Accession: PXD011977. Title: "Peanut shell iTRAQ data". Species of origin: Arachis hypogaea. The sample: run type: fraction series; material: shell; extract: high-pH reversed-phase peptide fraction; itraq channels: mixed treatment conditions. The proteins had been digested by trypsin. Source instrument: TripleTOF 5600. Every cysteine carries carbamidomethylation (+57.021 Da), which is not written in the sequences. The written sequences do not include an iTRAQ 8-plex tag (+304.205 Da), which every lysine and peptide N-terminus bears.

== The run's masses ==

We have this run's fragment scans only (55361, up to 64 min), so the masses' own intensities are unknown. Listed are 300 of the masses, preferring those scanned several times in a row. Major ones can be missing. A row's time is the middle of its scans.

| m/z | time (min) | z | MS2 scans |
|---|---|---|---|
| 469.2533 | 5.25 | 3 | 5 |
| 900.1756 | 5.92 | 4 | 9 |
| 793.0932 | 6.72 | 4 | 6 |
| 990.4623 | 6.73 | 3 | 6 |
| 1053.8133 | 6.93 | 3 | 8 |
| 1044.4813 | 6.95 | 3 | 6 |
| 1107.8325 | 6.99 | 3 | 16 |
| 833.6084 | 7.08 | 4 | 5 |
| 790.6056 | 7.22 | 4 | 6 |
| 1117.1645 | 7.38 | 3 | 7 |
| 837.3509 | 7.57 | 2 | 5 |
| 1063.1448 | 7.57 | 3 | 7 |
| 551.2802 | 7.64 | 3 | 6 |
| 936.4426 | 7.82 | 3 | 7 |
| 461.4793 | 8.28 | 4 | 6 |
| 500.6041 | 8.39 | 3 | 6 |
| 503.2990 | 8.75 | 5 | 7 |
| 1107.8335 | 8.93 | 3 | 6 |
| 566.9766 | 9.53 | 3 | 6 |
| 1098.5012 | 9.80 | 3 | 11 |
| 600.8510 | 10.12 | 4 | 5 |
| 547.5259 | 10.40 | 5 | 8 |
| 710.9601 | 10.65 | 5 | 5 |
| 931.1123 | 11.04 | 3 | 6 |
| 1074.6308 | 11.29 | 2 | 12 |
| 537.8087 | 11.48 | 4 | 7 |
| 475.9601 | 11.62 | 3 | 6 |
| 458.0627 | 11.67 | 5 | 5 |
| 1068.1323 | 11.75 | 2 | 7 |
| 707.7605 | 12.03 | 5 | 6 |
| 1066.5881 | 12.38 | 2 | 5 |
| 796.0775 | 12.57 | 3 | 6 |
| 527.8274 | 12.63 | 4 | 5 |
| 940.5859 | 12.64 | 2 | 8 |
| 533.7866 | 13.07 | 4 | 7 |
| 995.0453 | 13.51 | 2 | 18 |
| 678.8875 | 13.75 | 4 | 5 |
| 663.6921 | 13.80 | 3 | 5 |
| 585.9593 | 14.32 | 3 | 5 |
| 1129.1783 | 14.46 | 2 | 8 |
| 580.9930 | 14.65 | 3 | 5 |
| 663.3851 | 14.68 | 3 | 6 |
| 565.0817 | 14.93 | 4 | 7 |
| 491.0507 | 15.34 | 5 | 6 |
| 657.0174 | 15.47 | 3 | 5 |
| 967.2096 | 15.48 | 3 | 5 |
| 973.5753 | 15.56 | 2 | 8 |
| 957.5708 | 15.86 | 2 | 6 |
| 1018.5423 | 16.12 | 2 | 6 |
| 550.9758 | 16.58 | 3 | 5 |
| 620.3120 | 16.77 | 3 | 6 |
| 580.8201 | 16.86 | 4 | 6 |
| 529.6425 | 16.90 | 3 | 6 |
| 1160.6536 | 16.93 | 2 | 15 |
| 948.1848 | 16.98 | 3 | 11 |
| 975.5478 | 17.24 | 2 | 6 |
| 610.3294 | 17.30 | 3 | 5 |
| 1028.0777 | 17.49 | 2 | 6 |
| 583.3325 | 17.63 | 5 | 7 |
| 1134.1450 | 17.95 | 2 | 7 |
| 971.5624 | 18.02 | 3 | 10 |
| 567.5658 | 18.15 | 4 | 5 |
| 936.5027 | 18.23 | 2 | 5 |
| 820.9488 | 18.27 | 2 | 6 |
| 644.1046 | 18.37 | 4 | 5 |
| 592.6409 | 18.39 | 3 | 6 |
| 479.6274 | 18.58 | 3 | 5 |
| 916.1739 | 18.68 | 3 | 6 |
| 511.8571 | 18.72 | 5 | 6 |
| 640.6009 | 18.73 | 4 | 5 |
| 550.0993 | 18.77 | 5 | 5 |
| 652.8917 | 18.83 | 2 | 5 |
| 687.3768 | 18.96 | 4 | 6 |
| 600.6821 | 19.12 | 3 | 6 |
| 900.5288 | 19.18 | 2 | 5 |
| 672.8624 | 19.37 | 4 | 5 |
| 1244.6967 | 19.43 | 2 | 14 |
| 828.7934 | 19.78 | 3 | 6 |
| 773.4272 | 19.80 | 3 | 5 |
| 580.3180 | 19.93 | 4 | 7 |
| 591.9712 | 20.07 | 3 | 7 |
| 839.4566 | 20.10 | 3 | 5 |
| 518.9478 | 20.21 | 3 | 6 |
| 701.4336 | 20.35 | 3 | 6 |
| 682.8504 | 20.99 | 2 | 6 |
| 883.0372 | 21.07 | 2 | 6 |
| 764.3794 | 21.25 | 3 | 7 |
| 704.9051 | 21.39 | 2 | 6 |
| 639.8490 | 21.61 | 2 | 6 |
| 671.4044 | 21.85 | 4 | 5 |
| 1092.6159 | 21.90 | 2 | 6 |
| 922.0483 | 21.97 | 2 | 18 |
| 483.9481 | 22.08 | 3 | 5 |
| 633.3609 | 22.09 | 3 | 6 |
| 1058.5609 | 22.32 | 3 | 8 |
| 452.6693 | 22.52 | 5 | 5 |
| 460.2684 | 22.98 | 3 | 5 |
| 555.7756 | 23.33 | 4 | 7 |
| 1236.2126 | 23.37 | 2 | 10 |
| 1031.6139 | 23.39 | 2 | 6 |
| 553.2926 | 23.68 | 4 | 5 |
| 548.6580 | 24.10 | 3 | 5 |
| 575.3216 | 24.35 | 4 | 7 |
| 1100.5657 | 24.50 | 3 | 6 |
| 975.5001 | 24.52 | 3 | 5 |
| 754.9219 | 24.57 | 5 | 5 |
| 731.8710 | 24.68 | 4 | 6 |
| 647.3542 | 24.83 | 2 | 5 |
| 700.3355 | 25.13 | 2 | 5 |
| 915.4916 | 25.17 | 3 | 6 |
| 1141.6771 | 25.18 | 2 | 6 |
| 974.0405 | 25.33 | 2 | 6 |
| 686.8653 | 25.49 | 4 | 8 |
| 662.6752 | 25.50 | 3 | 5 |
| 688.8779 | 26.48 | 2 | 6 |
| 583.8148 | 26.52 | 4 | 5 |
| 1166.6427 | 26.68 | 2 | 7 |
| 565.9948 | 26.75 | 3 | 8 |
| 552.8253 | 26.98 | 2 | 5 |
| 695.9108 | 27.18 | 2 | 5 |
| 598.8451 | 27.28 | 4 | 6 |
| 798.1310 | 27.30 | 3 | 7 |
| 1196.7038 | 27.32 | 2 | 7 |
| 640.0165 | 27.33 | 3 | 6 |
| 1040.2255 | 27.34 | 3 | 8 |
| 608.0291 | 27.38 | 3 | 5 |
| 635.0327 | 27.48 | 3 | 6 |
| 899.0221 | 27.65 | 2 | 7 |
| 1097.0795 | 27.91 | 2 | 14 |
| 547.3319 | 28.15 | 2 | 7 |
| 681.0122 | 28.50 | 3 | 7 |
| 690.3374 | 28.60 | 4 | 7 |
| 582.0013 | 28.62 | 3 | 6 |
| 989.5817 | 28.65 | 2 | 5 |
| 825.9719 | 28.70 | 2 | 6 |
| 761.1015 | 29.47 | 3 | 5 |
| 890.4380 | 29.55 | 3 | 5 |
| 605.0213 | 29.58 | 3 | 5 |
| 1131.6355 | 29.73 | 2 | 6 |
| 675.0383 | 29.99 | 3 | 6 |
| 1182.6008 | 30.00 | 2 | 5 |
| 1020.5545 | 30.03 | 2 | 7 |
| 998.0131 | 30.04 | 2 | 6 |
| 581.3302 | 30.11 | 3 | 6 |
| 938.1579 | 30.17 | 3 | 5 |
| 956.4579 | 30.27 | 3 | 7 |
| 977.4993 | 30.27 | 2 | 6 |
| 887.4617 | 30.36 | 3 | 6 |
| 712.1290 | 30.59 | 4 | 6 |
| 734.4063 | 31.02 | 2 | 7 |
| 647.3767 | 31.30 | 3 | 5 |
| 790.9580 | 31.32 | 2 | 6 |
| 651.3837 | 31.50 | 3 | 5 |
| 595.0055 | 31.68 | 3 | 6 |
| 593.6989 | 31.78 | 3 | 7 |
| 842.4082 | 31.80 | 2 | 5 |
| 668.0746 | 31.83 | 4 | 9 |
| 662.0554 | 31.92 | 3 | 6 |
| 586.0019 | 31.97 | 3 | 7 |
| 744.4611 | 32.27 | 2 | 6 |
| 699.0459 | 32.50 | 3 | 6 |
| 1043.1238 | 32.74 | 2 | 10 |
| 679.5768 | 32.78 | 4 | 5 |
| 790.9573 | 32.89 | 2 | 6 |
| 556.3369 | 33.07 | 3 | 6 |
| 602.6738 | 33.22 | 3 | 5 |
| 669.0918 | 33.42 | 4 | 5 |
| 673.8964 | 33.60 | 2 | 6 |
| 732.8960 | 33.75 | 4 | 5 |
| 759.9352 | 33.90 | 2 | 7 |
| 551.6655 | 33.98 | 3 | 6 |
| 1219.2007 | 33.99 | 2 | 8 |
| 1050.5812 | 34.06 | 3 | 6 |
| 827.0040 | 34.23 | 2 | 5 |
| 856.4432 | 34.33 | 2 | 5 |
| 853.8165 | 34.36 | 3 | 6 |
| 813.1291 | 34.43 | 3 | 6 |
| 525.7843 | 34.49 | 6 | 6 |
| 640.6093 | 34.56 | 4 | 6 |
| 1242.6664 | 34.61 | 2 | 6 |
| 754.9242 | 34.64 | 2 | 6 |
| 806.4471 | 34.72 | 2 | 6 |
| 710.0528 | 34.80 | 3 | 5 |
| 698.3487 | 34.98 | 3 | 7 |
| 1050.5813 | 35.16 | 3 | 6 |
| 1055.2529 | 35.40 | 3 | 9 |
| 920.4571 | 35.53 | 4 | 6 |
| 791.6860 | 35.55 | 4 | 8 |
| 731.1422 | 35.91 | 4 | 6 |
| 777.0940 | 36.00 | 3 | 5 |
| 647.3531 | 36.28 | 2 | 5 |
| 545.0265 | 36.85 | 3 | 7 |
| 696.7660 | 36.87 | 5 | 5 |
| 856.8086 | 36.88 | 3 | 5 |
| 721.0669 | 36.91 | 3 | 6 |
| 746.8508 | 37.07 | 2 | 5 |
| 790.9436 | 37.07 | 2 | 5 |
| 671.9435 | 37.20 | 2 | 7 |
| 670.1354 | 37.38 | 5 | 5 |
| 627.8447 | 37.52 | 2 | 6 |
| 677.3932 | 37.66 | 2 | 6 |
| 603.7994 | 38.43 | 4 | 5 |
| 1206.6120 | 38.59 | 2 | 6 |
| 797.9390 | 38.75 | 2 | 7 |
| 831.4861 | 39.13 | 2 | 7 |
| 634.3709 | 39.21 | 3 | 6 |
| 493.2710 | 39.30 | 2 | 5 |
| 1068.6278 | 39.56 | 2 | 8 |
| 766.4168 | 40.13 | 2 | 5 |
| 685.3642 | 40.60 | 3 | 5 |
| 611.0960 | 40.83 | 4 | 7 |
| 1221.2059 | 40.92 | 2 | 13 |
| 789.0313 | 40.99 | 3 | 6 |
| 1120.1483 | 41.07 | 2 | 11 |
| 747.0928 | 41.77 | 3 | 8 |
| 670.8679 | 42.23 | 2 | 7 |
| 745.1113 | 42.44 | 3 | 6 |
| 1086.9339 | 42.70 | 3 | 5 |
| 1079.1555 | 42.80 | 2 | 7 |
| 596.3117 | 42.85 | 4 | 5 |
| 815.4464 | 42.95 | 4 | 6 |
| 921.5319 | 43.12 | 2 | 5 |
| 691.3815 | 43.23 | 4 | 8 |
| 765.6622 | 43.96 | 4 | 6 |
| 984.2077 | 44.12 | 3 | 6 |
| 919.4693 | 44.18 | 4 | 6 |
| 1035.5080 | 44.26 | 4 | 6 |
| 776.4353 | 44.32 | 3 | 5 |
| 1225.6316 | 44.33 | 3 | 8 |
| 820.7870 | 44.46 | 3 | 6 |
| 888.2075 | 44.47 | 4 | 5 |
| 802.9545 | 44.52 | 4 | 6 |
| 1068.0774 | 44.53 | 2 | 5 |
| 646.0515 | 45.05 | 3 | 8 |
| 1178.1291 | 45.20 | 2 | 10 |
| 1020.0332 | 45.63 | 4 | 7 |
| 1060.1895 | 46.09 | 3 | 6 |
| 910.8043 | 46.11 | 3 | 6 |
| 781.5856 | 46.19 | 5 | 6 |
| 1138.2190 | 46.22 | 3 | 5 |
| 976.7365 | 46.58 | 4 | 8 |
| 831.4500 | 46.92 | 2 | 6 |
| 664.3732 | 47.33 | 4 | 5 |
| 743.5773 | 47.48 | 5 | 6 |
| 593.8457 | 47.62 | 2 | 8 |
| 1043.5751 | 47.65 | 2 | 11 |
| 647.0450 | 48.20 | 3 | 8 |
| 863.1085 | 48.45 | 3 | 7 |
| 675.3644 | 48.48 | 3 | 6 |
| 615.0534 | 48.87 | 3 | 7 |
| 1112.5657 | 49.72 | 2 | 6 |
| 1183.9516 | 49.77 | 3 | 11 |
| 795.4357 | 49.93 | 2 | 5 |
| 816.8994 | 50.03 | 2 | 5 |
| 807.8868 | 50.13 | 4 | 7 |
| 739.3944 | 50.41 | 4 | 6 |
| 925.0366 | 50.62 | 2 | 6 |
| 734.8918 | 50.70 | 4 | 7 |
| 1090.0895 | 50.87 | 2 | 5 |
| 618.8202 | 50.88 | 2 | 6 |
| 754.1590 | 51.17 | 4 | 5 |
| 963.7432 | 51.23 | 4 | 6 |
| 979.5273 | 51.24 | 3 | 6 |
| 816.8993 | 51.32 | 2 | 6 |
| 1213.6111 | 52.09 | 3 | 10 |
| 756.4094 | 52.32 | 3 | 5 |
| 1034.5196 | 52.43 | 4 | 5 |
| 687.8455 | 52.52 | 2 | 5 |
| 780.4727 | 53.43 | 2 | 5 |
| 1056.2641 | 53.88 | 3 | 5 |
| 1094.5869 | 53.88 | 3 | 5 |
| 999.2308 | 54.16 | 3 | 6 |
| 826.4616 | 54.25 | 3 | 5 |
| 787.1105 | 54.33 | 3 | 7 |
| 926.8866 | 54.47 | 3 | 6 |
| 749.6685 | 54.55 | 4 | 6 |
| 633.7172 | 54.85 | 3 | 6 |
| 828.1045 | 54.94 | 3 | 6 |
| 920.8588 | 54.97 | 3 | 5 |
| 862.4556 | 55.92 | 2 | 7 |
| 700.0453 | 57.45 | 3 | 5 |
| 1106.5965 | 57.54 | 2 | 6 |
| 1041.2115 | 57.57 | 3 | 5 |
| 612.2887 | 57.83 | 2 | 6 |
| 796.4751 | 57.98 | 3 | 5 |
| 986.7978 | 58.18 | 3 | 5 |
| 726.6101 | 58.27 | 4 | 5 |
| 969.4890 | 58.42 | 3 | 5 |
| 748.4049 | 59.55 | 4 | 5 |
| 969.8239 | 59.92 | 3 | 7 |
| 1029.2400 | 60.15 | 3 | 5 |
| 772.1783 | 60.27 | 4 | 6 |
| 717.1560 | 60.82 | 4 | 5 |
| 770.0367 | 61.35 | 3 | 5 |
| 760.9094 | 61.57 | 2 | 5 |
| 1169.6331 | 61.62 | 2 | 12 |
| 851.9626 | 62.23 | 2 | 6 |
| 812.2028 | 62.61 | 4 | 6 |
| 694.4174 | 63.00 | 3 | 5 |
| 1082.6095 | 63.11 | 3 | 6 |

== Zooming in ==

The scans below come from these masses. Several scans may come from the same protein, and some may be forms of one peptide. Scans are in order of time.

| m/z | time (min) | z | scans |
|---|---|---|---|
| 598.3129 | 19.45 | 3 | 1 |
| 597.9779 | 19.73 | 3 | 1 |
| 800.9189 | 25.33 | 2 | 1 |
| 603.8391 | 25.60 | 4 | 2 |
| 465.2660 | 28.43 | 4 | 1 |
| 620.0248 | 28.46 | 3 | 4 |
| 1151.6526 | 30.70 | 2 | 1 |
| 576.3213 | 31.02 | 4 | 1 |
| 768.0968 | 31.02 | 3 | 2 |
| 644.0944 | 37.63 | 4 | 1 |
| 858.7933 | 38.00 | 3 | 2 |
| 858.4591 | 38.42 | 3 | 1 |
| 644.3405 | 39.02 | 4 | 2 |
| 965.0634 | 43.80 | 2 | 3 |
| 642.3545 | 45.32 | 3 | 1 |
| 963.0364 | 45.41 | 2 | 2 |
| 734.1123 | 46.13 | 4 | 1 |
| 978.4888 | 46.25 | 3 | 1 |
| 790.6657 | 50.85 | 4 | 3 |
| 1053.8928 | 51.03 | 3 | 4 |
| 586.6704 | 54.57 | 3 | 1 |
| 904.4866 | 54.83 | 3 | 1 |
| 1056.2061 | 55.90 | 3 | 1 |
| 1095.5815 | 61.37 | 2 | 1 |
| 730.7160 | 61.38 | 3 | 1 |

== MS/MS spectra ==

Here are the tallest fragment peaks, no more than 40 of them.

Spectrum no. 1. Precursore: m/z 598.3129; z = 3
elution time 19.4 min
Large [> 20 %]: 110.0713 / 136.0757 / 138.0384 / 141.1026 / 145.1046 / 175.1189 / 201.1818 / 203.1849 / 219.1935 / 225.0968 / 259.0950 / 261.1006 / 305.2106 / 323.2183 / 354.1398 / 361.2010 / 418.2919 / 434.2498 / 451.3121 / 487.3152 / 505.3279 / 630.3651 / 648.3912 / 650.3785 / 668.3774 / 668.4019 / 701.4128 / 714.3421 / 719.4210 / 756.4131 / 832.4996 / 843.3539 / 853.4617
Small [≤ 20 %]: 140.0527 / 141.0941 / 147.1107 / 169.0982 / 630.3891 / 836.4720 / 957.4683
Fragment assignments:
ion	m/z
y1 +R	175.12
y2 +W	361.20
y5 +SHE	714.34
b1 +I	418.29
b2 +S	505.33
b3 +Y	668.40
b5 +PA	836.47
b2-H2O	487.32
b3-H2O	650.38
internal ESH	354.14
imm. H	110.07
imm. Y	136.08
cleaved tag	305.21
Peptide call: ISYPAIESHEWR selected as M+1 (99%)
Protein: Alkaline/neutral invertase (DS421_19g666290, A0A6B9VFP4)

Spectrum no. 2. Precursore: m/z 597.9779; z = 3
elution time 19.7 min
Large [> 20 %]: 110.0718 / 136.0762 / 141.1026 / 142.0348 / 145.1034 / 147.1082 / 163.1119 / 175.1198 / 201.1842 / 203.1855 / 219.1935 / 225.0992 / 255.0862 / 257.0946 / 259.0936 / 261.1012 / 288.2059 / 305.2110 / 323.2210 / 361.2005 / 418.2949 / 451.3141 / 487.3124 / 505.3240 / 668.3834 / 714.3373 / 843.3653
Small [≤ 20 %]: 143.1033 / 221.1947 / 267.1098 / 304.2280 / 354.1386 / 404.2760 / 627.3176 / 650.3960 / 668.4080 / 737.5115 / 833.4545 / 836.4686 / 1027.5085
Fragment assignments:
ion	m/z
y1 +R	175.12
y2 +W	361.20
y5 +SHE	714.34
y6 +E	843.37
y8 +AI	1027.51
b1 +I	418.29
b2 +S	505.32
b3 +Y	668.38
b5 +PA	836.47
b2-H2O	487.31
internal ESH	354.14
imm. H	110.07
imm. Y	136.08
cleaved tag	305.21
Peptide call: ISYPAIESHEWR (99%)
Protein: Alkaline/neutral invertase (DS421_19g666290, A0A6B9VFP4)

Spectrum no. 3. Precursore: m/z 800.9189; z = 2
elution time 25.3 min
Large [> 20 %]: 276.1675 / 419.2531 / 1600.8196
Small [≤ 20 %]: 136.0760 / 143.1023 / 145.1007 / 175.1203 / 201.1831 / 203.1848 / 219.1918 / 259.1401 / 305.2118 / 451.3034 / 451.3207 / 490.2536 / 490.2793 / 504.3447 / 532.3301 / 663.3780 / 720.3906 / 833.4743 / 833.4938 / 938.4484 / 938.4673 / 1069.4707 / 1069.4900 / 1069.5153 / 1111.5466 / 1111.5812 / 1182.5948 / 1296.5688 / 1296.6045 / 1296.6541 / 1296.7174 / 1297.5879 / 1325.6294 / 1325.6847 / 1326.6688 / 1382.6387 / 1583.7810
Fragment assignments:
ion	m/z
y1 +R	175.12
y2 +T	276.17
y4 +VD	490.25
y8	938.45
y9 +M	1069.49
y10 +I	1182.59
b1 +N	419.25
b2 +I	532.33
b3 +M	663.38
b4 +G	720.39
b5 +I	833.49
b7 +YD	1111.58
b9 +VD	1325.68
y2-NH3	259.14
a2	504.34
p	1600.82
imm. Y	136.08
cleaved tag	305.21
Peptide call: NIMGIYDVDTR (99%)
Protein: Carbamoyl phosphate synthase small chain, chloroplastic (Ahy_A10g048554, A0A445B5D2)

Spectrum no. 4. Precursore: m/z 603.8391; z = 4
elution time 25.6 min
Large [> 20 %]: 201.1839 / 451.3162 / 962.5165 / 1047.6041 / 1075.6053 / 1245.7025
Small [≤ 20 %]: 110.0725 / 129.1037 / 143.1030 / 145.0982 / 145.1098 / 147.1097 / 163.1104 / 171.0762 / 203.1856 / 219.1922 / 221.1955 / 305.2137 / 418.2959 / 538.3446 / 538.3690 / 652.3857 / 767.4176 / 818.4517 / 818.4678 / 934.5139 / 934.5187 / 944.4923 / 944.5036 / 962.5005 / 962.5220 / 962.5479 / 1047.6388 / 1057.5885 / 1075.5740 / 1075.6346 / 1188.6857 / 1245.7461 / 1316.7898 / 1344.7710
Fragment assignments:
ion	m/z
y1 +K	451.32
y2 +S	538.34
y3 +N	652.39
y4 +D	767.42
b1 +L	418.30
b4 +R(cit)QD	818.47
b6 +GS	962.52
b7 +L	1075.61
b8 +I	1188.69
b9 +G	1245.70
b10 +V	1344.77
b6-H2O	944.50
b7-H2O	1057.59
a6	934.52
a7	1047.60
cleaved tag	305.21
Peptide call: LR(cit)QDGSLIGVLSTDNSK (75%) / LRQ(deam)DGSLIGVLSTDNSK (25%)
The doubt is over which residue is modified.
Protein: Carbamoyl phosphate synthase small chain, chloroplastic (Ahy_A10g048554, A0A445B5D2)

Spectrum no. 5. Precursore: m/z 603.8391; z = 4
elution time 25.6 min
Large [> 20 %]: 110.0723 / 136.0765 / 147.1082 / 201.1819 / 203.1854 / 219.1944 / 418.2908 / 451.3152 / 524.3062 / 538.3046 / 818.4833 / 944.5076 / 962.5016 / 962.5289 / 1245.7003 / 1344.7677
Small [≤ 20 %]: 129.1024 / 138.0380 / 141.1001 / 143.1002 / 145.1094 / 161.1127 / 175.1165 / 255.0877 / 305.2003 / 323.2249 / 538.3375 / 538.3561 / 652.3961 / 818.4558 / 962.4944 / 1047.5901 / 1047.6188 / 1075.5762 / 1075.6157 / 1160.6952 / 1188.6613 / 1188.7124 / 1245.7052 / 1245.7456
Fragment assignments:
ion	m/z
y1 +K	451.32
y2 +S	538.36
y3 +N	652.40
b1 +L	418.29
b4 +RQ(deam)D	818.46
b6 +GS	962.53
b7 +L	1075.62
b7 2+	538.30
b8 +I	1188.71
b9 +G	1245.71
b10 +V	1344.77
b6-H2O	944.51
a8	1160.70
Peptide call: LRQ(deam)DGSLIGVLSTDNSK (65%) / LR(cit)QDGSLIGVLSTDNSK (30%)
The doubt is over which residue is modified.
Protein: Carbamoyl phosphate synthase small chain, chloroplastic (Ahy_A10g048554, A0A445B5D2)

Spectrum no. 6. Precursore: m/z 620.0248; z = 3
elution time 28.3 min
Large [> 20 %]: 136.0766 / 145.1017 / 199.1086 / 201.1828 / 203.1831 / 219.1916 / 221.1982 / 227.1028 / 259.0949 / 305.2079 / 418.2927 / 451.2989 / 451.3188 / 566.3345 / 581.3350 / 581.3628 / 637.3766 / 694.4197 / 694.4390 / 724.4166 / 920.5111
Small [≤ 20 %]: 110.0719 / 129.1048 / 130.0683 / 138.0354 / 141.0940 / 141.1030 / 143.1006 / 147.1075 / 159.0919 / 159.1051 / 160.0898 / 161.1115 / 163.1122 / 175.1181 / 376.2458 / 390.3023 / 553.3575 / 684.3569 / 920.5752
Fragment assignments:
ion	m/z
y1 +K	451.32
y2 +D	566.33
y3 +A	637.38
y4 +S	724.42
b1 +L	418.29
b2 +Y	581.36
b3 +L	694.44
y6-H2O	920.51
a1	390.30
a2	553.36
internal PE	227.10
imm. Y	136.08
cleaved tag	305.21
Peptide call: LYLPEITSADK (99%)
Protein: Alpha/beta hydrolase fold-3 domain-containing protein (Ahy_A08g040595, A0A445BZP8)

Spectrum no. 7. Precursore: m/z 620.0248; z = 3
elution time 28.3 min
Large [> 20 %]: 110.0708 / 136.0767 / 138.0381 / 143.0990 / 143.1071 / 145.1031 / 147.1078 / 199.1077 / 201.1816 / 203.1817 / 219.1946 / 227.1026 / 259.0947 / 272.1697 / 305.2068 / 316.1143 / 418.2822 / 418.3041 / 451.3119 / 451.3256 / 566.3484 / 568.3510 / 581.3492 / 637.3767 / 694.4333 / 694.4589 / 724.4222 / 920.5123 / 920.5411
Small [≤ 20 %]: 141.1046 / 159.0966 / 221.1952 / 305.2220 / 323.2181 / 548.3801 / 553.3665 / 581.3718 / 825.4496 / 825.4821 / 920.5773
Same precursor as scan 6 and at about the same time. Shared peaks include that scan's b2, b3, y1, y2, y3 and y4.
Fragment assignments:
ion	m/z
y1 +K	451.31
y2 +D	566.35
y3 +A	637.38
y4 +S	724.42
y5 +T	825.45
b1 +L	418.30
b2 +Y	581.35
b3 +L	694.43
b5 +PE	920.54
a2	553.37
imm. Y	136.08
Peptide call: LYLPEITSADK (99%)
Protein: Alpha/beta hydrolase fold-3 domain-containing protein (Ahy_A08g040595, A0A445BZP8)

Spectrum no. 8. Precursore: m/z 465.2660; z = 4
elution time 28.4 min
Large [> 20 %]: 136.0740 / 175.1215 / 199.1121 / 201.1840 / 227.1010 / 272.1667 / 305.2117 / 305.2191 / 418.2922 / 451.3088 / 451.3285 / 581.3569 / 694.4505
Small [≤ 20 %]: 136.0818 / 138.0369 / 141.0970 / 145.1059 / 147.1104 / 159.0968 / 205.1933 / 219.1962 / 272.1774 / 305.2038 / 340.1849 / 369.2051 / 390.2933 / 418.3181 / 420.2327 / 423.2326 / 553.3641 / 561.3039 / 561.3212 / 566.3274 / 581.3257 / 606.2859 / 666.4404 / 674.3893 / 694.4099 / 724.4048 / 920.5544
The same neutral mass as scan 6, in a different charge state and at about the same time. Recurring here: scan 6's b1, b2, b3, y1 and y4.
Fragment assignments:
ion	m/z
y1 +K	451.31
y4 +SAD	724.40
b1 +L	418.29
b2 +Y	581.36
b3 +L	694.45
b5 +PE	920.55
a1	390.29
a2	553.36
a3	666.44
internal LPE	340.18
imm. Y	136.07
cleaved tag	305.21
Peptide call: LYLPEITSADK (95%)
Protein: Alpha/beta hydrolase fold-3 domain-containing protein (Ahy_A08g040595, A0A445BZP8)

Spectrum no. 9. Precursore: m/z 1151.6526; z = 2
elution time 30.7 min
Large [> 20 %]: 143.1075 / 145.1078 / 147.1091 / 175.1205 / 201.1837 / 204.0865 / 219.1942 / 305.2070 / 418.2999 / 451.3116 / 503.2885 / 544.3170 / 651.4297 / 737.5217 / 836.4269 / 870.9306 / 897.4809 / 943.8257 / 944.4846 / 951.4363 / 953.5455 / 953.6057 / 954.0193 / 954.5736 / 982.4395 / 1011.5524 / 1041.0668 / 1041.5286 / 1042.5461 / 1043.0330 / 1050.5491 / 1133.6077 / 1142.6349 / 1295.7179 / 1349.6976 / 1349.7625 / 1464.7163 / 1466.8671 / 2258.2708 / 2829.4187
Fragment assignments:
ion	m/z
y1 +R	175.12
y5	503.29
y8 +FGE	836.43
y9 +D	951.44
y13	1349.70
y14 +D	1464.72
b1 +K	737.52
b3 +TD	953.61
b8	1466.87
p-H2O 2+	1142.63
Peptide call: KTDTLIADFGESAIGR (90%)
Protein: Alkaline/neutral invertase (DS421_19g666290, A0A6B9VFP4)

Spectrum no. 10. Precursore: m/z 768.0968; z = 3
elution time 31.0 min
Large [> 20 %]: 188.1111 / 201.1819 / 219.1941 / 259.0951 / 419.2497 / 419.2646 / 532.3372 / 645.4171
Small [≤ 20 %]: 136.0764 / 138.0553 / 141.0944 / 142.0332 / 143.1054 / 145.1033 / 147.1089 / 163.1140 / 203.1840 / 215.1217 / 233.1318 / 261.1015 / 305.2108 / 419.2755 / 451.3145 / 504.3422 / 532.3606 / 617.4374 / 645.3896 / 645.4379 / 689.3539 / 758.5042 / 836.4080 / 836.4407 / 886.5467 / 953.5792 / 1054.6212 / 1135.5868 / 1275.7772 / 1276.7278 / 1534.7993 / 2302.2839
Fragment assignments:
ion	m/z
y7	689.35
y8 +F	836.44
y11 +IAD	1135.59
b3 +KTD	953.58
b4 +T	1054.62
p	2302.28
cleaved tag	305.21
Peptide call: KTDTLIADFGESAIGR (90%)
Protein: Alkaline/neutral invertase (DS421_19g666290, A0A6B9VFP4)

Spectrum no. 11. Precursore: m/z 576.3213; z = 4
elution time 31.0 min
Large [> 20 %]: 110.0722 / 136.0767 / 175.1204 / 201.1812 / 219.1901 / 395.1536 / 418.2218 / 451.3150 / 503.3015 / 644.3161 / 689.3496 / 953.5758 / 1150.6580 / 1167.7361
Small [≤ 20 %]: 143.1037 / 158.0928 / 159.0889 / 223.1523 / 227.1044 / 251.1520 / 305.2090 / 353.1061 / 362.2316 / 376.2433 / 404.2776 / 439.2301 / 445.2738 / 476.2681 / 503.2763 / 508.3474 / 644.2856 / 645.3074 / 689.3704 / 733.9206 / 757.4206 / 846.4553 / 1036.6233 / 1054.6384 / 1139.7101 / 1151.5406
Same neutral mass as scan 10, in a different charge state and at about the same time. Shared peaks include scan 10's b3, b4 and y7.
Fragment assignments:
ion	m/z
y1 +R	175.12
y5	503.30
y7 +GE	689.35
b3 +KTD	953.58
b4 +T	1054.64
b5 +L	1167.74
y1-NH3	158.09
b4-H2O	1036.62
Peptide call: KTDTLIADFGESAIGR (90%)
Protein: Alkaline/neutral invertase (DS421_19g666290, A0A6B9VFP4)

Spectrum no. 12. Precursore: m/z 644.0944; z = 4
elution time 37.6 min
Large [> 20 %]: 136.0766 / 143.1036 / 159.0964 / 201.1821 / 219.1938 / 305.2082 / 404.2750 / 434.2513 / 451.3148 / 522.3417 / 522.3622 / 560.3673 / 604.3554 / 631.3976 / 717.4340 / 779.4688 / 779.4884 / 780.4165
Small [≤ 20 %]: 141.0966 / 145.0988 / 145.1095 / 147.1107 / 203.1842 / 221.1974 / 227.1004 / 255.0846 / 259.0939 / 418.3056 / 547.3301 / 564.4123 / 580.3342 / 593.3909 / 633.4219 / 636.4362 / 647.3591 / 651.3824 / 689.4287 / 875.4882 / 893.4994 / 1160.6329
Fragment assignments:
ion	m/z
y1 +K	451.31
b1 +E	434.25
b2 +I	547.33
b3 +G	604.36
b4 +L	717.43
imm. Y	136.08
cleaved tag	305.21
Peptide call: EIGLASNNIGSYIN(deam)GQWK (35%) / EIGLASN(deam)NIGSYINGQWK (10%) / EIGLASNN(deam)IGSYINGQWK (10%) / EIGLASNNIGSYINGQWK selected as M+1 (5%)
Protein: Aldehyde dehydrogenase family 7 member A1 (Ahy_B03g065343, A0A445A1D6), if the peptide is right

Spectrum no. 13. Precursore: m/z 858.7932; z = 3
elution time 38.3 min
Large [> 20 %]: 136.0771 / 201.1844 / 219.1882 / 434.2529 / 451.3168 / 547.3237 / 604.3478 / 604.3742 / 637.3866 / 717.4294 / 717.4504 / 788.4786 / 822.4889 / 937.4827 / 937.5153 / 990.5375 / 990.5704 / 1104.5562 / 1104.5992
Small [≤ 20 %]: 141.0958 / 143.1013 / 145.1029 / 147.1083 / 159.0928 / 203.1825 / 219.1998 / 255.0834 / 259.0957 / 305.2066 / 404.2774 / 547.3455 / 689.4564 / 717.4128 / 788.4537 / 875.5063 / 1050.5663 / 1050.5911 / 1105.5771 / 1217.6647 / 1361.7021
Fragment assignments:
ion	m/z
y1 +K	451.32
y2 +W	637.39
y4 +GQ	822.49
y5 +N(deam)	937.52
y6 +I	1050.59
b1 +E	434.25
b2 +I	547.35
b4 +GL	717.45
b5 +A	788.48
b6 +S	875.51
b7 +N(deam)	990.54
b8 +N	1104.60
b9 +I	1217.66
b11 +GS	1361.70
imm. Y	136.08
imm. W	159.09
Peptide call: EIGLASN(deam)NIGSYIN(deam)GQWK (90%) / EIGLASNN(deam)IGSYIN(deam)GQWK (5%)
The doubt is over which residue is modified.
Protein: Aldehyde dehydrogenase family 7 member A1 (Ahy_B03g065343, A0A445A1D6)

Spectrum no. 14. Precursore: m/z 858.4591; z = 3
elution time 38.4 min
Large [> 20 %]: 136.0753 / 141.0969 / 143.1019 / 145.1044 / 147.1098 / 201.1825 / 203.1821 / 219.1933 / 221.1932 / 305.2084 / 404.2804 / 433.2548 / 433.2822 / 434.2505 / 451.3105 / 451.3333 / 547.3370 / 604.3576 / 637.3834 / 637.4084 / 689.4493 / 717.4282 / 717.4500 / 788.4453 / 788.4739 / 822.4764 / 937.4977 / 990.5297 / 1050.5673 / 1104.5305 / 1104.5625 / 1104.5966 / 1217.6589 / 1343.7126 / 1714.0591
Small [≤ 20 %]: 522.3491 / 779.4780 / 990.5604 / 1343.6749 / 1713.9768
Relative to scan 13, this peptide measures about 1.00 Da lighter. Shared peaks include scan 13's b2, b4, b5, b7, b8, b9, y1 and y4.
Fragment assignments:
ion	m/z
y1 +K	451.31
y2 +W	637.41
y4 +GQ	822.48
b1 +E	434.25
b2 +I	547.34
b3 +G	604.36
b4 +L	717.45
b5 +A	788.47
b7 +SN(deam)	990.53
b8 +N	1104.60
b9 +I	1217.66
b11-H2O	1343.71
a4	689.45
imm. Y	136.08
cleaved tag	305.21
Peptide call: EIGLASN(deam)NIGSYINGQWK (50%) / EIGLASNNIGSYIN(deam)GQWK (40%) / EIGLASNN(deam)IGSYINGQWK (5%)
The doubt is over which residue is modified.
Protein: Aldehyde dehydrogenase family 7 member A1 (Ahy_B03g065343, A0A445A1D6)

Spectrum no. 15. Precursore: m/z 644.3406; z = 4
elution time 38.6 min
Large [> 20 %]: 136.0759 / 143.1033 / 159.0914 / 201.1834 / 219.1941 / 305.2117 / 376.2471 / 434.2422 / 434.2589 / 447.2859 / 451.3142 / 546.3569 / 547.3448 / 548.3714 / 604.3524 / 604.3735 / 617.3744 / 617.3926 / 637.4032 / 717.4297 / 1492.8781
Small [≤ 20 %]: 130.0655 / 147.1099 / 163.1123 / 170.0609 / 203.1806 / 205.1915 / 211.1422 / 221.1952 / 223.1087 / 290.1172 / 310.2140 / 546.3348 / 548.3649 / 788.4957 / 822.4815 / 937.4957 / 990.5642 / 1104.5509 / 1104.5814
Fragment assignments:
ion	m/z
y1 +K	451.31
y2 +W	637.40
y4 +GQ	822.48
y5 +N(deam)	937.50
b1 +E	434.26
b2 +I	547.34
b3 +G	604.35
b5 +LA	788.50
b8 +SNN(deam)	1104.58
imm. Y	136.08
imm. W	159.09
cleaved tag	305.21
Peptide call: EIGLASNN(deam)IGSYIN(deam)GQWK (45%) / EIGLASN(deam)NIGSYIN(deam)GQWK (45%)
The doubt is over which residue is modified.
Protein: Aldehyde dehydrogenase family 7 member A1 (Ahy_B03g065343, A0A445A1D6)

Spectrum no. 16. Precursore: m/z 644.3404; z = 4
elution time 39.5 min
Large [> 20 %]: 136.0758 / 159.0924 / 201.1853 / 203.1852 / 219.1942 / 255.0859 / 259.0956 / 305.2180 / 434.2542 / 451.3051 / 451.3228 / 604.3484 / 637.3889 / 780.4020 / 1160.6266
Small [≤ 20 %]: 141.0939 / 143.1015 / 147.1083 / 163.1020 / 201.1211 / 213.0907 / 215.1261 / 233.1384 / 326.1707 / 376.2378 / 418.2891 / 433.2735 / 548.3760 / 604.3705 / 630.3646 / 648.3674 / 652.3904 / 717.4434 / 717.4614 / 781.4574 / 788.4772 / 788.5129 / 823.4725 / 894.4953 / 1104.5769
Fragment assignments:
ion	m/z
y1 +K	451.32
y2 +W	637.39
b1 +E	434.25
b3 +IG	604.37
b4 +L	717.44
b5 +A	788.48
b8 +SNN(deam)	1104.58
imm. Y	136.08
imm. W	159.09
Peptide call: EIGLASNN(deam)IGSYIN(deam)GQWK (25%) / EIGLASN(deam)NIGSYIN(deam)GQWK (25%) / EIGLASNN(deam)IGSYINGQ(deam)WK (10%) / EIGLASN(deam)NIGSYINGQ(deam)WK (10%)
The doubt is over which residue is modified.
Protein: Aldehyde dehydrogenase family 7 member A1 (Ahy_B03g065343, A0A445A1D6), if the peptide is right

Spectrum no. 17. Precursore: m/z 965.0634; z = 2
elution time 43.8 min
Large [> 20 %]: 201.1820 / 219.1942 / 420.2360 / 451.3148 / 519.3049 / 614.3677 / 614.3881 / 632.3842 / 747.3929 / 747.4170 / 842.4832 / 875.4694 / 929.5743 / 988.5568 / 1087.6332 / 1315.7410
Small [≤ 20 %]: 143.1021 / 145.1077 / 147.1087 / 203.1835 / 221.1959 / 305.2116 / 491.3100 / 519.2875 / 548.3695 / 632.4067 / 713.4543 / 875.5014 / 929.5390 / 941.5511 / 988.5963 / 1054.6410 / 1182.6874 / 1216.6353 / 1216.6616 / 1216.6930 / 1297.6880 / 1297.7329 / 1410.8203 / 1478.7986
Fragment assignments:
ion	m/z
y1 +K	451.31
y2 +Y	614.39
y3 +V	713.45
y4 +E	842.48
y5 +V	941.55
y6 +L	1054.64
y7 +Q	1182.69
y8 +D	1297.73
y9 +L	1410.82
b1 +D	420.24
b2 +V	519.30
b3 +L	632.38
b4 +D	747.42
b5 +Q	875.47
b6 +L	988.56
b7 +V	1087.63
b8 +E	1216.66
b9 +V	1315.74
b10 +Y	1478.80
a2	491.31
cleaved tag	305.21
Peptide call: DVLDQLVEVYK (99%)
Protein: Aldehyde dehydrogenase family 7 member A1 (Ahy_B03g065343, A0A445A1D6)

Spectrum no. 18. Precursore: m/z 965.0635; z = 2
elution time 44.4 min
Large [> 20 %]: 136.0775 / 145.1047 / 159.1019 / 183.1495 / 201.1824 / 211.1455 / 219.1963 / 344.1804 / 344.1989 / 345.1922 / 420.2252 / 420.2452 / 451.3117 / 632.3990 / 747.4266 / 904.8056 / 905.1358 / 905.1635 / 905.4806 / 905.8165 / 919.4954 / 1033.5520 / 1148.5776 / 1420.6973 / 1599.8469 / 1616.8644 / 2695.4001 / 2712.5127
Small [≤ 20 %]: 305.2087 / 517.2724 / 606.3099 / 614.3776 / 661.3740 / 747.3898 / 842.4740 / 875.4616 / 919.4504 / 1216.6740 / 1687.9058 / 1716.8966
Same precursor as scan 17. Recurring here: that scan's b1, b3, b4, b5, b8, y1 and y2.
Fragment assignments:
ion	m/z
y1 +K	451.31
y2 +Y	614.38
b1 +D	420.25
b3 +VL	632.40
b4 +D	747.43
b5 +Q	875.46
b8 +LVE	1216.67
imm. Y	136.08
Peptide call: DVLDQLVEVYK (99%)
Protein: Aldehyde dehydrogenase family 7 member A1 (Ahy_B03g065343, A0A445A1D6)

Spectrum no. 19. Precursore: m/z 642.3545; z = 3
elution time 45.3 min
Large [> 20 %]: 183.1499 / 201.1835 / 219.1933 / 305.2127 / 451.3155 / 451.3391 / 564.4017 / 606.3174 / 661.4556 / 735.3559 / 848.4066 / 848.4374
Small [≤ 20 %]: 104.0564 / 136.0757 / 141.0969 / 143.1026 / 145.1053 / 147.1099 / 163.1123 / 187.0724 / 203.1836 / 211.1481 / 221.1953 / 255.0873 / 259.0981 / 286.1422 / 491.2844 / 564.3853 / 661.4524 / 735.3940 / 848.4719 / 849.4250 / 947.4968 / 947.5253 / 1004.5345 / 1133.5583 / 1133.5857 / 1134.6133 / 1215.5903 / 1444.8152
Fragment assignments:
ion	m/z
y1 +K	451.32
y2 +L	564.40
y3 +P	661.46
b1 +W	491.28
b2 +D	606.32
b3 +E	735.36
b4 +L	848.44
b5 +V	947.53
b6 +G	1004.53
b7 +E	1133.59
internal GE	187.07
cleaved tag	305.21
Peptide call: WDELVGEMPLK (99%)
Protein: Alkaline/neutral invertase (DS421_19g666290, A0A6B9VFP4)

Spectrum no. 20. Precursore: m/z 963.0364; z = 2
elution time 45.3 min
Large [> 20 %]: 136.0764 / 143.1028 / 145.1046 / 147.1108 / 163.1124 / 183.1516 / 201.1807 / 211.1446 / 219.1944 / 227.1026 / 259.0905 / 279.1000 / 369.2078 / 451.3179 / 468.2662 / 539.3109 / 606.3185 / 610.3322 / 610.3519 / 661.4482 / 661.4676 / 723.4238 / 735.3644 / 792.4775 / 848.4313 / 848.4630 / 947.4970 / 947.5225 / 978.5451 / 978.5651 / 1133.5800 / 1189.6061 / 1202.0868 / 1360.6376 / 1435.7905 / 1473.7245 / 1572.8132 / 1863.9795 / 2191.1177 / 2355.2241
The same neutral mass as scan 19, in a different charge state and at about the same time. The peaks in common include that scan's b2, b3, b4, b5, b7, y1 and y3.
Fragment assignments:
ion	m/z
y1 +K	451.32
y3 +PL	661.45
y6 +GEM	978.57
y7 2+ +V	539.31
b2 +WD	606.32
b3 +E	735.36
b4 +L	848.43
b5 +V	947.52
b7 +GE	1133.58
Peptide call: WDELVGEMPLK (99%)
Protein: Alkaline/neutral invertase (DS421_19g666290, A0A6B9VFP4)

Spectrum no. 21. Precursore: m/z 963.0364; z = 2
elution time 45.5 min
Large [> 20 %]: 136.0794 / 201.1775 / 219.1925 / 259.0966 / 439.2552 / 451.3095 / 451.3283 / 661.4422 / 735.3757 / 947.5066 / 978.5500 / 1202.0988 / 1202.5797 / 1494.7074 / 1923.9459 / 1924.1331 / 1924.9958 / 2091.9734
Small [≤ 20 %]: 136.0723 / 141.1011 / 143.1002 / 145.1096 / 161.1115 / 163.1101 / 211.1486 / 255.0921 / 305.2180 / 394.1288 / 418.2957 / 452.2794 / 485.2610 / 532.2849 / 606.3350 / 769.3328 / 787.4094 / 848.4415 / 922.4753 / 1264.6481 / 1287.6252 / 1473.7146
Same precursor as scan 20 and at about the same time. The peaks in common include that scan's b3, b4, b5, y1, y3 and y6.
Fragment assignments:
ion	m/z
y1 +K	451.31
y3 +PL	661.44
y6 +GEM	978.55
b3 +WDE	735.38
b4 +L	848.44
b5 +V	947.51
Peptide call: WDELVGEMPLK (98%)
Protein: Alkaline/neutral invertase (DS421_19g666290, A0A6B9VFP4)

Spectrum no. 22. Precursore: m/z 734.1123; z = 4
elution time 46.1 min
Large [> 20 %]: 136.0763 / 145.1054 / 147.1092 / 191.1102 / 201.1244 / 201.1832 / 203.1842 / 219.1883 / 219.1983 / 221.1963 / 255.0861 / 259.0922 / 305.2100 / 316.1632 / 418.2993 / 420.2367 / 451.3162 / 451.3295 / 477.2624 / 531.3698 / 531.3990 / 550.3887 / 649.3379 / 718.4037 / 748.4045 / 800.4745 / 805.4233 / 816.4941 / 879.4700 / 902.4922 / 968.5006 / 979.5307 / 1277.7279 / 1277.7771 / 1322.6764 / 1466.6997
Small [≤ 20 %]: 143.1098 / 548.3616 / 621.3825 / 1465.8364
Fragment assignments:
ion	m/z
y1 +K	451.32
y2 +V	550.39
y4 +SY	800.47
b3 +NET	649.34
b4 +V	748.40
b5 +G	805.42
imm. Y	136.08
cleaved tag	305.21
Peptide call: NETVGSETEAYSIADMMSYVK (90%)
Protein: ATP-dependent Clp protease proteolytic subunit (Ahy_B09g100010, A0A444XVG1)

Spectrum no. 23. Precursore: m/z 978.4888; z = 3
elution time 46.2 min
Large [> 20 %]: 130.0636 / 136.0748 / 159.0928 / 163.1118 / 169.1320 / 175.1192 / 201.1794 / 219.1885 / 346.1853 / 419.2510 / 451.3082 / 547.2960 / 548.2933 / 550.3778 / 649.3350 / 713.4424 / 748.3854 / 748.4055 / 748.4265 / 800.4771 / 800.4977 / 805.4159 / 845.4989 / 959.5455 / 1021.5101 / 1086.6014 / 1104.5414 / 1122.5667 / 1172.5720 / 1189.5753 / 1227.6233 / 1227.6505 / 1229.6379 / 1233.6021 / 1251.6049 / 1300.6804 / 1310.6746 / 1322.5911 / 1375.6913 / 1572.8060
Same neutral mass as scan 22, at another charge and at about the same time. Shared peaks include scan 22's b3, b4, b5, y1, y2 and y4.
Fragment assignments:
ion	m/z
y1 +K	451.31
y2 +V	550.38
y3 +Y	713.44
y4 +S	800.48
b1 +N	419.25
b2 +E	548.29
b3 +T	649.34
b4 +V	748.41
b5 +G	805.42
b7 +SE	1021.51
b8 +T	1122.57
b9 +E	1251.60
b8-H2O	1104.54
b9-H2O	1233.60
imm. Y	136.07
Peptide call: NETVGSETEAYSIADMMSYVK (99%)
Protein: ATP-dependent Clp protease proteolytic subunit (Ahy_B09g100010, A0A444XVG1)

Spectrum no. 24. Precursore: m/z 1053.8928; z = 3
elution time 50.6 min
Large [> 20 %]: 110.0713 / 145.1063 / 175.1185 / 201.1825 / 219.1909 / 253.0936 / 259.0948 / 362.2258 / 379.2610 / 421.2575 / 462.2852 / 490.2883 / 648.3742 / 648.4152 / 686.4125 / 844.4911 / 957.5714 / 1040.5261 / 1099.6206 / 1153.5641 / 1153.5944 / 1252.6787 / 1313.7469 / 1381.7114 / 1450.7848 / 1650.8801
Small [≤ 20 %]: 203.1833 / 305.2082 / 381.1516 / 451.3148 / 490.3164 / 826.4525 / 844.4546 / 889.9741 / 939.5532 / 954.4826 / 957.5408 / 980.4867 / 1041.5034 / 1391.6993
Fragment assignments:
ion	m/z
y1 +R	175.12
y3 +FV	421.26
y5 +QV	648.37
y8 +NYD	1040.53
y9 +L	1153.59
y10 +V	1252.68
y11 +E	1381.71
b2 +GQ	490.29
b4 +PV	686.41
b6 +GT	844.49
b7 +I	957.57
b9 +AA	1099.62
b11 +VD	1313.75
b12 +H	1450.78
b15 2+ +QAE	889.97
b16 2+ +E	954.48
b7-H2O	939.55
internal DH	253.09
internal EE	259.09
internal DHQ	381.15
imm. H	110.07
Peptide call: GQPVGTIAAVDHQAEEVLNYDQVFVR (99%)
Protein: Alkaline/neutral invertase (DS421_19g666290, A0A6B9VFP4)

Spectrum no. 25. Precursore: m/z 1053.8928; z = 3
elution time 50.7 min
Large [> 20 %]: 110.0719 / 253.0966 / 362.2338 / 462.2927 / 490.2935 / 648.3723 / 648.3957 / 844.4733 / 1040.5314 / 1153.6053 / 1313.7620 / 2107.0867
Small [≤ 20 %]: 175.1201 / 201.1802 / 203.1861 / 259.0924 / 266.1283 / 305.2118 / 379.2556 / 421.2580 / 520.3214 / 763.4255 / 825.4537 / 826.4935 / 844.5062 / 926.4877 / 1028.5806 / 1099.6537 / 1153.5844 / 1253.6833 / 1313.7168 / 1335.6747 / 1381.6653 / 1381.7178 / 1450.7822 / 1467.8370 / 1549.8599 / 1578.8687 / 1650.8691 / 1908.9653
Same precursor as scan 24 and at about the same time. Shared peaks include that scan's b6, b12, y1, y3, y5, y8, y9 and y11.
Fragment assignments:
ion	m/z
y1 +R	175.12
y3 +FV	421.26
y4 +V	520.32
y5 +Q	648.37
y7 +YD	926.49
y8 +N	1040.53
y9 +L	1153.61
y11 +EV	1381.72
y24 2+	1335.67
b1 +G	362.23
b2 +Q	490.29
b6	844.47
b9 +IAA	1099.65
b11 +VD	1313.72
b12 +H	1450.78
b13 +Q	1578.87
b14 2+ +A	825.45
a2	462.29
internal DH	253.10
internal EE	259.09
internal HQ	266.13
imm. H	110.07
cleaved tag	305.21
Peptide call: GQPVGTIAAVDHQAEEVLNYDQVFVR (99%)
Protein: Alkaline/neutral invertase (DS421_19g666290, A0A6B9VFP4)

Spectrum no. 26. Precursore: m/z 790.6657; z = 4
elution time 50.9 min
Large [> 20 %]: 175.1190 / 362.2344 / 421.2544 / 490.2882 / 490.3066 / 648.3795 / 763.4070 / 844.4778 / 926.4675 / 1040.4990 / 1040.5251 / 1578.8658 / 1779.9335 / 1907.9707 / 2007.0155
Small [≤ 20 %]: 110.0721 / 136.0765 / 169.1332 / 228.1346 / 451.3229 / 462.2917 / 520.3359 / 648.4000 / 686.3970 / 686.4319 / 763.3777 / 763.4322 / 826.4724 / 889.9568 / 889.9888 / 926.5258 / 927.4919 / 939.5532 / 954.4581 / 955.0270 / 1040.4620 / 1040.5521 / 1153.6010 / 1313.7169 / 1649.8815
Same neutral mass as scan 24, in a different charge state and at about the same time. Recurring here: scan 24's b2, b6, b15 2+, y1, y3, y5, y8 and y9.
Fragment assignments:
ion	m/z
y1 +R	175.12
y3 +FV	421.25
y5 +QV	648.38
y6 +D	763.41
y7 +Y	926.47
y8 +N	1040.53
y9 +L	1153.60
b1 +G	362.23
b2 +Q	490.29
b6	844.48
b11	1313.72
b13 +HQ	1578.87
b14 +A	1649.88
b15 2+ +E	889.96
b16 +E	1907.97
b17 +V	2007.02
b6-H2O	826.47
b7-H2O	939.55
a2	462.29
internal LN	228.13
imm. H	110.07
imm. Y	136.08
Peptide call: GQPVGTIAAVDHQAEEVLNYDQVFVR (99%)
Protein: Alkaline/neutral invertase (DS421_19g666290, A0A6B9VFP4)

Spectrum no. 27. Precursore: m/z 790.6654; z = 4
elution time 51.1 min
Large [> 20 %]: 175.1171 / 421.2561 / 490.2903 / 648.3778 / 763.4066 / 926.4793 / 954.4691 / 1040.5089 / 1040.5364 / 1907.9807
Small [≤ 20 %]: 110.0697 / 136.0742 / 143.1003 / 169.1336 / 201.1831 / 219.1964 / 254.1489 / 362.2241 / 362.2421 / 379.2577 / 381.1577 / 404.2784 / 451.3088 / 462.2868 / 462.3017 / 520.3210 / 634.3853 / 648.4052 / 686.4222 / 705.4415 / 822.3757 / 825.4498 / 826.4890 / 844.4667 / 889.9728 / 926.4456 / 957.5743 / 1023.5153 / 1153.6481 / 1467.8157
The same precursor as scan 26 and at about the same time. Shared peaks include scan 26's b15 2+, b16, y1, y3, y5, y6, y7 and y8.
Fragment assignments:
ion	m/z
y1 +R	175.12
y3 +FV	421.26
y4 +V	520.32
y5 +Q	648.38
y6 +D	763.41
y7 +Y	926.48
y8 +N	1040.51
b2 +GQ	490.29
b4 +PV	686.42
b6 +GT	844.47
b7 +I	957.57
b14 2+	825.45
b15 2+ +E	889.97
b16 +E	1907.98
a2	462.30
internal PVG	254.15
imm. H	110.07
imm. Y	136.07
Peptide call: GQPVGTIAAVDHQAEEVLNYDQVFVR (99%)
Protein: Alkaline/neutral invertase (DS421_19g666290, A0A6B9VFP4)

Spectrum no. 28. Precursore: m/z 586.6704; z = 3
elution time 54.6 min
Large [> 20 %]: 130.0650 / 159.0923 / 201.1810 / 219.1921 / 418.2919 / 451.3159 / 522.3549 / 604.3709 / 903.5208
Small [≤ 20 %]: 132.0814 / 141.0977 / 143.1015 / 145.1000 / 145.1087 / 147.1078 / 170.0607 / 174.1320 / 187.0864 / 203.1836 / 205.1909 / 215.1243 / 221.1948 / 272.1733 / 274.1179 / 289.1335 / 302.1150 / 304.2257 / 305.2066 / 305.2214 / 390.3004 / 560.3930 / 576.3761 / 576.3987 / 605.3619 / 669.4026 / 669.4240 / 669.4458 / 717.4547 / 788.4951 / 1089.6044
Fragment assignments:
ion	m/z
y1 +K	451.32
y2 +A	522.35
y3 +F	669.42
b1 +I	418.29
b2 +W	604.37
b3 +I	717.45
b4 +A	788.50
b5 +D	903.52
b6 +W	1089.60
a1	390.30
a2	576.38
internal DW-CO	274.12
internal DW	302.12
imm. W	159.09
Peptide call: IWIADWFAK (99%)
Protein: tyrosine--tRNA ligase (Ahy_A02g005636, A0A445E7G1)

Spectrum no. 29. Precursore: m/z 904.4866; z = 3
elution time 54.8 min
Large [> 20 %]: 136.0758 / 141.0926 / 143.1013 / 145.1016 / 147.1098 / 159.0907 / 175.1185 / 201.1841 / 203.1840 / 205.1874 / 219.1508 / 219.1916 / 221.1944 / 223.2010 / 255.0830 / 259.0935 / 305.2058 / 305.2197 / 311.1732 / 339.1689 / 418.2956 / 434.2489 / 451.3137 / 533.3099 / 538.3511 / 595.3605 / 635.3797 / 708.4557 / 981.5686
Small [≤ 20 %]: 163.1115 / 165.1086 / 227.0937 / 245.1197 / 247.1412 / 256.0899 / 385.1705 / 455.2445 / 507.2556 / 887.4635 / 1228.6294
Fragment assignments:
ion	m/z
y1 +K	451.31
y2 +S	538.35
Peptide call: VLQGQTGAVSGTGGAVSGSSPASK (60%) / EVERVFSVNRPDPSEVDK selected as M+1 (10%)
More than one sequence is compatible with the scan.
Protein: Auxin-induced protein (Ahy_B03g062889, A0A444ZW59), if the peptide is right

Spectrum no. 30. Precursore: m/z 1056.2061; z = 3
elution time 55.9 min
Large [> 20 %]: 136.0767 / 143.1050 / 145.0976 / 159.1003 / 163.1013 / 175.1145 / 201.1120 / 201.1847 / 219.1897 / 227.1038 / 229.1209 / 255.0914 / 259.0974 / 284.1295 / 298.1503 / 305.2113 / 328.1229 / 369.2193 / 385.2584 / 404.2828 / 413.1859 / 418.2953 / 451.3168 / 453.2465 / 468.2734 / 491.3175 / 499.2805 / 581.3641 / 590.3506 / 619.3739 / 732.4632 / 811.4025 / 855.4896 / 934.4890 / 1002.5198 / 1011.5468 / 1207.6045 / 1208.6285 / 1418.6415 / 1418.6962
Fragment assignments:
ion	m/z
y3 +PLR	385.26
y7	855.49
y12	1418.64
b1 +V	404.28
b2 +S	491.32
b3 +Q	619.37
b4 +L	732.46
b9	1207.60
y4-NH3	499.28
b11-NH3	1418.70
Peptide call: VSQLDSSADIDSLIGDEDFPEIMPLR (85%)
Protein: RanBP2-type domain-containing protein (Ahy_B06g083882, A0A444YQL6)

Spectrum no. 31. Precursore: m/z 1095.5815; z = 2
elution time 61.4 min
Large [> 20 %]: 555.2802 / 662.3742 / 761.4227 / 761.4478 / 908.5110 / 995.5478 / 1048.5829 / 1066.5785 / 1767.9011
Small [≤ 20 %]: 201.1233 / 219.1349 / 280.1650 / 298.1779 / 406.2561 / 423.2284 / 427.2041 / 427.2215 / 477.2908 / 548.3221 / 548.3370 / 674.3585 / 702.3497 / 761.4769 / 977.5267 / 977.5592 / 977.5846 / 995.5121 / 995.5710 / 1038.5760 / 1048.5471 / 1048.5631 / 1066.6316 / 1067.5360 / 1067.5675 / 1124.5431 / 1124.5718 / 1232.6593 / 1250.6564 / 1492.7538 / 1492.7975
Fragment assignments:
ion	m/z
y2 +SI	219.13
y4 +FG	423.23
y10	1124.57
b1 +T	406.26
b2 +A	477.29
b3 +A	548.34
b4 +N	662.37
b5 +V	761.45
b6 +F	908.51
b7 +S	995.55
b8 +A	1066.58
b10 +PS	1250.66
b12 +LE	1492.80
b14 +QF	1767.90
y2-H2O	201.12
b7-H2O	977.53
b8-H2O	1048.56
b10-H2O	1232.66
internal PSL-H2O	280.17
internal PSL	298.18
internal PSLE	427.22
internal PSLEQ	555.28
internal PSLEQF	702.35
Peptide call: TAANVFSAPSLEQFFGSI (99%)
Protein: Peroxisome biogenesis protein 22 (Ahy_A08g039645, A0A445BWW0)

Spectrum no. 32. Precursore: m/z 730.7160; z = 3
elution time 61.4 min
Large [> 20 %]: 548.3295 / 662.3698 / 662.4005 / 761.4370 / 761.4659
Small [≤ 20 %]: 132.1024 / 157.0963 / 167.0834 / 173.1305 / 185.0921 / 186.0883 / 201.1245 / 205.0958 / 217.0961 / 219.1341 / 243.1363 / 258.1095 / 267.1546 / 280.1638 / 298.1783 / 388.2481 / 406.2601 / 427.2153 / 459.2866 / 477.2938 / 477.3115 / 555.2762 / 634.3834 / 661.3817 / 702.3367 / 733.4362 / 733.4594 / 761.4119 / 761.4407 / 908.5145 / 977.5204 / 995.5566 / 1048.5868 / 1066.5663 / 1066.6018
Same neutral mass as scan 31, in a different charge state and at about the same time. The peaks in common include that scan's b2, b3, b4, b5, b6, b7, b8 and y2.
Fragment assignments:
ion	m/z
y1 +I	132.10
y2 +S	219.13
b1 +T	406.26
b2 +A	477.29
b3 +A	548.33
b4 +N	662.37
b5 +V	761.44
b6 +F	908.51
b7 +S	995.56
b8 +A	1066.57
y2-H2O	201.12
b2-H2O	459.29
b7-H2O	977.52
b8-H2O	1048.59
a4	634.38
internal PS-CO	157.10
internal PS	185.09
internal AN	186.09
internal FG	205.10
internal EQ	258.11
internal PSLE	427.22
internal PSLEQ	555.28
Peptide call: TAANVFSAPSLEQFFGSI (99%)
Protein: Peroxisome biogenesis protein 22 (Ahy_A08g039645, A0A445BWW0)

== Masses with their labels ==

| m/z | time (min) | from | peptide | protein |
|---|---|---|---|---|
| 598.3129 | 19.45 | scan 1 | ISYPAIESHEWR selected as M+1 | Alkaline/neutral invertase (A0A6B9VFP4) |
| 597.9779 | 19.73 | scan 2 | ISYPAIESHEWR | Alkaline/neutral invertase (A0A6B9VFP4) |
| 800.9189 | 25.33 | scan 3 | NIMGIYDVDTR | Carbamoyl phosphate synthase small chain, chloroplastic (A0A445B5D2) |
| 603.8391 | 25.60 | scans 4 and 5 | LR(cit)QDGSLIGVLSTDNSK (site uncertain) | Carbamoyl phosphate synthase small chain, chloroplastic (A0A445B5D2) |
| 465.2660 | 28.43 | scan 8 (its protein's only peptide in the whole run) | LYLPEITSADK | Alpha/beta hydrolase fold-3 domain-containing protein (A0A445BZP8) (rests on one peptide) |
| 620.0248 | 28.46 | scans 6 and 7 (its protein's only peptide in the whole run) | LYLPEITSADK | Alpha/beta hydrolase fold-3 domain-containing protein (A0A445BZP8) (rests on one peptide) |
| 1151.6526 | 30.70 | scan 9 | KTDTLIADFGESAIGR | Alkaline/neutral invertase (A0A6B9VFP4) |
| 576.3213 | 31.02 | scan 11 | KTDTLIADFGESAIGR | Alkaline/neutral invertase (A0A6B9VFP4) |
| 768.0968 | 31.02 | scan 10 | KTDTLIADFGESAIGR | Alkaline/neutral invertase (A0A6B9VFP4) |
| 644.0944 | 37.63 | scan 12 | EIGLASNNIGSYIN(deam)GQWK (only a guess) | Aldehyde dehydrogenase family 7 member A1 (A0A445A1D6), if the peptide is right |
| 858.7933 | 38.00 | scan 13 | EIGLASN(deam)NIGSYIN(deam)GQWK (site uncertain) | Aldehyde dehydrogenase family 7 member A1 (A0A445A1D6) |
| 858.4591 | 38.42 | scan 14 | EIGLASN(deam)NIGSYINGQWK (site uncertain) | Aldehyde dehydrogenase family 7 member A1 (A0A445A1D6) |
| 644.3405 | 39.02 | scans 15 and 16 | EIGLASNN(deam)IGSYIN(deam)GQWK (site uncertain) | Aldehyde dehydrogenase family 7 member A1 (A0A445A1D6) |
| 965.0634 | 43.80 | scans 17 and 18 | DVLDQLVEVYK | Aldehyde dehydrogenase family 7 member A1 (A0A445A1D6) |
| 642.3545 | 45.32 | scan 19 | WDELVGEMPLK | Alkaline/neutral invertase (A0A6B9VFP4) |
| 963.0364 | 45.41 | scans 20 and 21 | WDELVGEMPLK | Alkaline/neutral invertase (A0A6B9VFP4) |
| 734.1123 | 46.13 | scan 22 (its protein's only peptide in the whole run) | NETVGSETEAYSIADMMSYVK | ATP-dependent Clp protease proteolytic subunit (A0A444XVG1) (rests on one peptide) |
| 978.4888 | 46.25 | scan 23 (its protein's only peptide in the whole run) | NETVGSETEAYSIADMMSYVK | ATP-dependent Clp protease proteolytic subunit (A0A444XVG1) (rests on one peptide) |
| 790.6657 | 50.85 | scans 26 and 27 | GQPVGTIAAVDHQAEEVLNYDQVFVR | Alkaline/neutral invertase (A0A6B9VFP4) |
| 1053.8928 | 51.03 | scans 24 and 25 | GQPVGTIAAVDHQAEEVLNYDQVFVR | Alkaline/neutral invertase (A0A6B9VFP4) |
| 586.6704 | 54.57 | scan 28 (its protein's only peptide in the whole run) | IWIADWFAK | tyrosine--tRNA ligase (A0A445E7G1) (rests on one peptide) |
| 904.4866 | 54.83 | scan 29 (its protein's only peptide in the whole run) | VLQGQTGAVSGTGGAVSGSSPASK (uncertain) | Auxin-induced protein (A0A444ZW59), if the peptide is right (rests on one peptide) |
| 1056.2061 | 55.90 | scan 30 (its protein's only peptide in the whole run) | VSQLDSSADIDSLIGDEDFPEIMPLR | RanBP2-type domain-containing protein (A0A444YQL6) (rests on one peptide) |
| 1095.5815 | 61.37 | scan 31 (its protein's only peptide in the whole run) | TAANVFSAPSLEQFFGSI | Peroxisome biogenesis protein 22 (A0A445BWW0) (rests on one peptide) |
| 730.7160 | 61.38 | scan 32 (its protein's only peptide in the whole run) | TAANVFSAPSLEQFFGSI | Peroxisome biogenesis protein 22 (A0A445BWW0) (rests on one peptide) |

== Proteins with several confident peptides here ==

- Scans 1, 2, 9, 10, 11, 19, 20, 21, 24, 25, 26 and 27: 4 peptides of Alkaline/neutral invertase (DS421_19g666290, A0A6B9VFP4). These scans cover residues 105-130, 188-203 and 414-436 of its 555 residues.
- Scans 3, 4 and 5: 2 peptides of Carbamoyl phosphate synthase small chain, chloroplastic (Ahy_A10g048554, A0A445B5D2). These scans cover residues 154-164 and 170-186 of its 412 residues.
- Scans 13, 14, 15, 17 and 18: 2 peptides of Aldehyde dehydrogenase family 7 member A1 (Ahy_B03g065343, A0A445A1D6). These scans cover residues 13-30 and 315-325 of its 516 residues. Scans 12 and 16 may belong here too.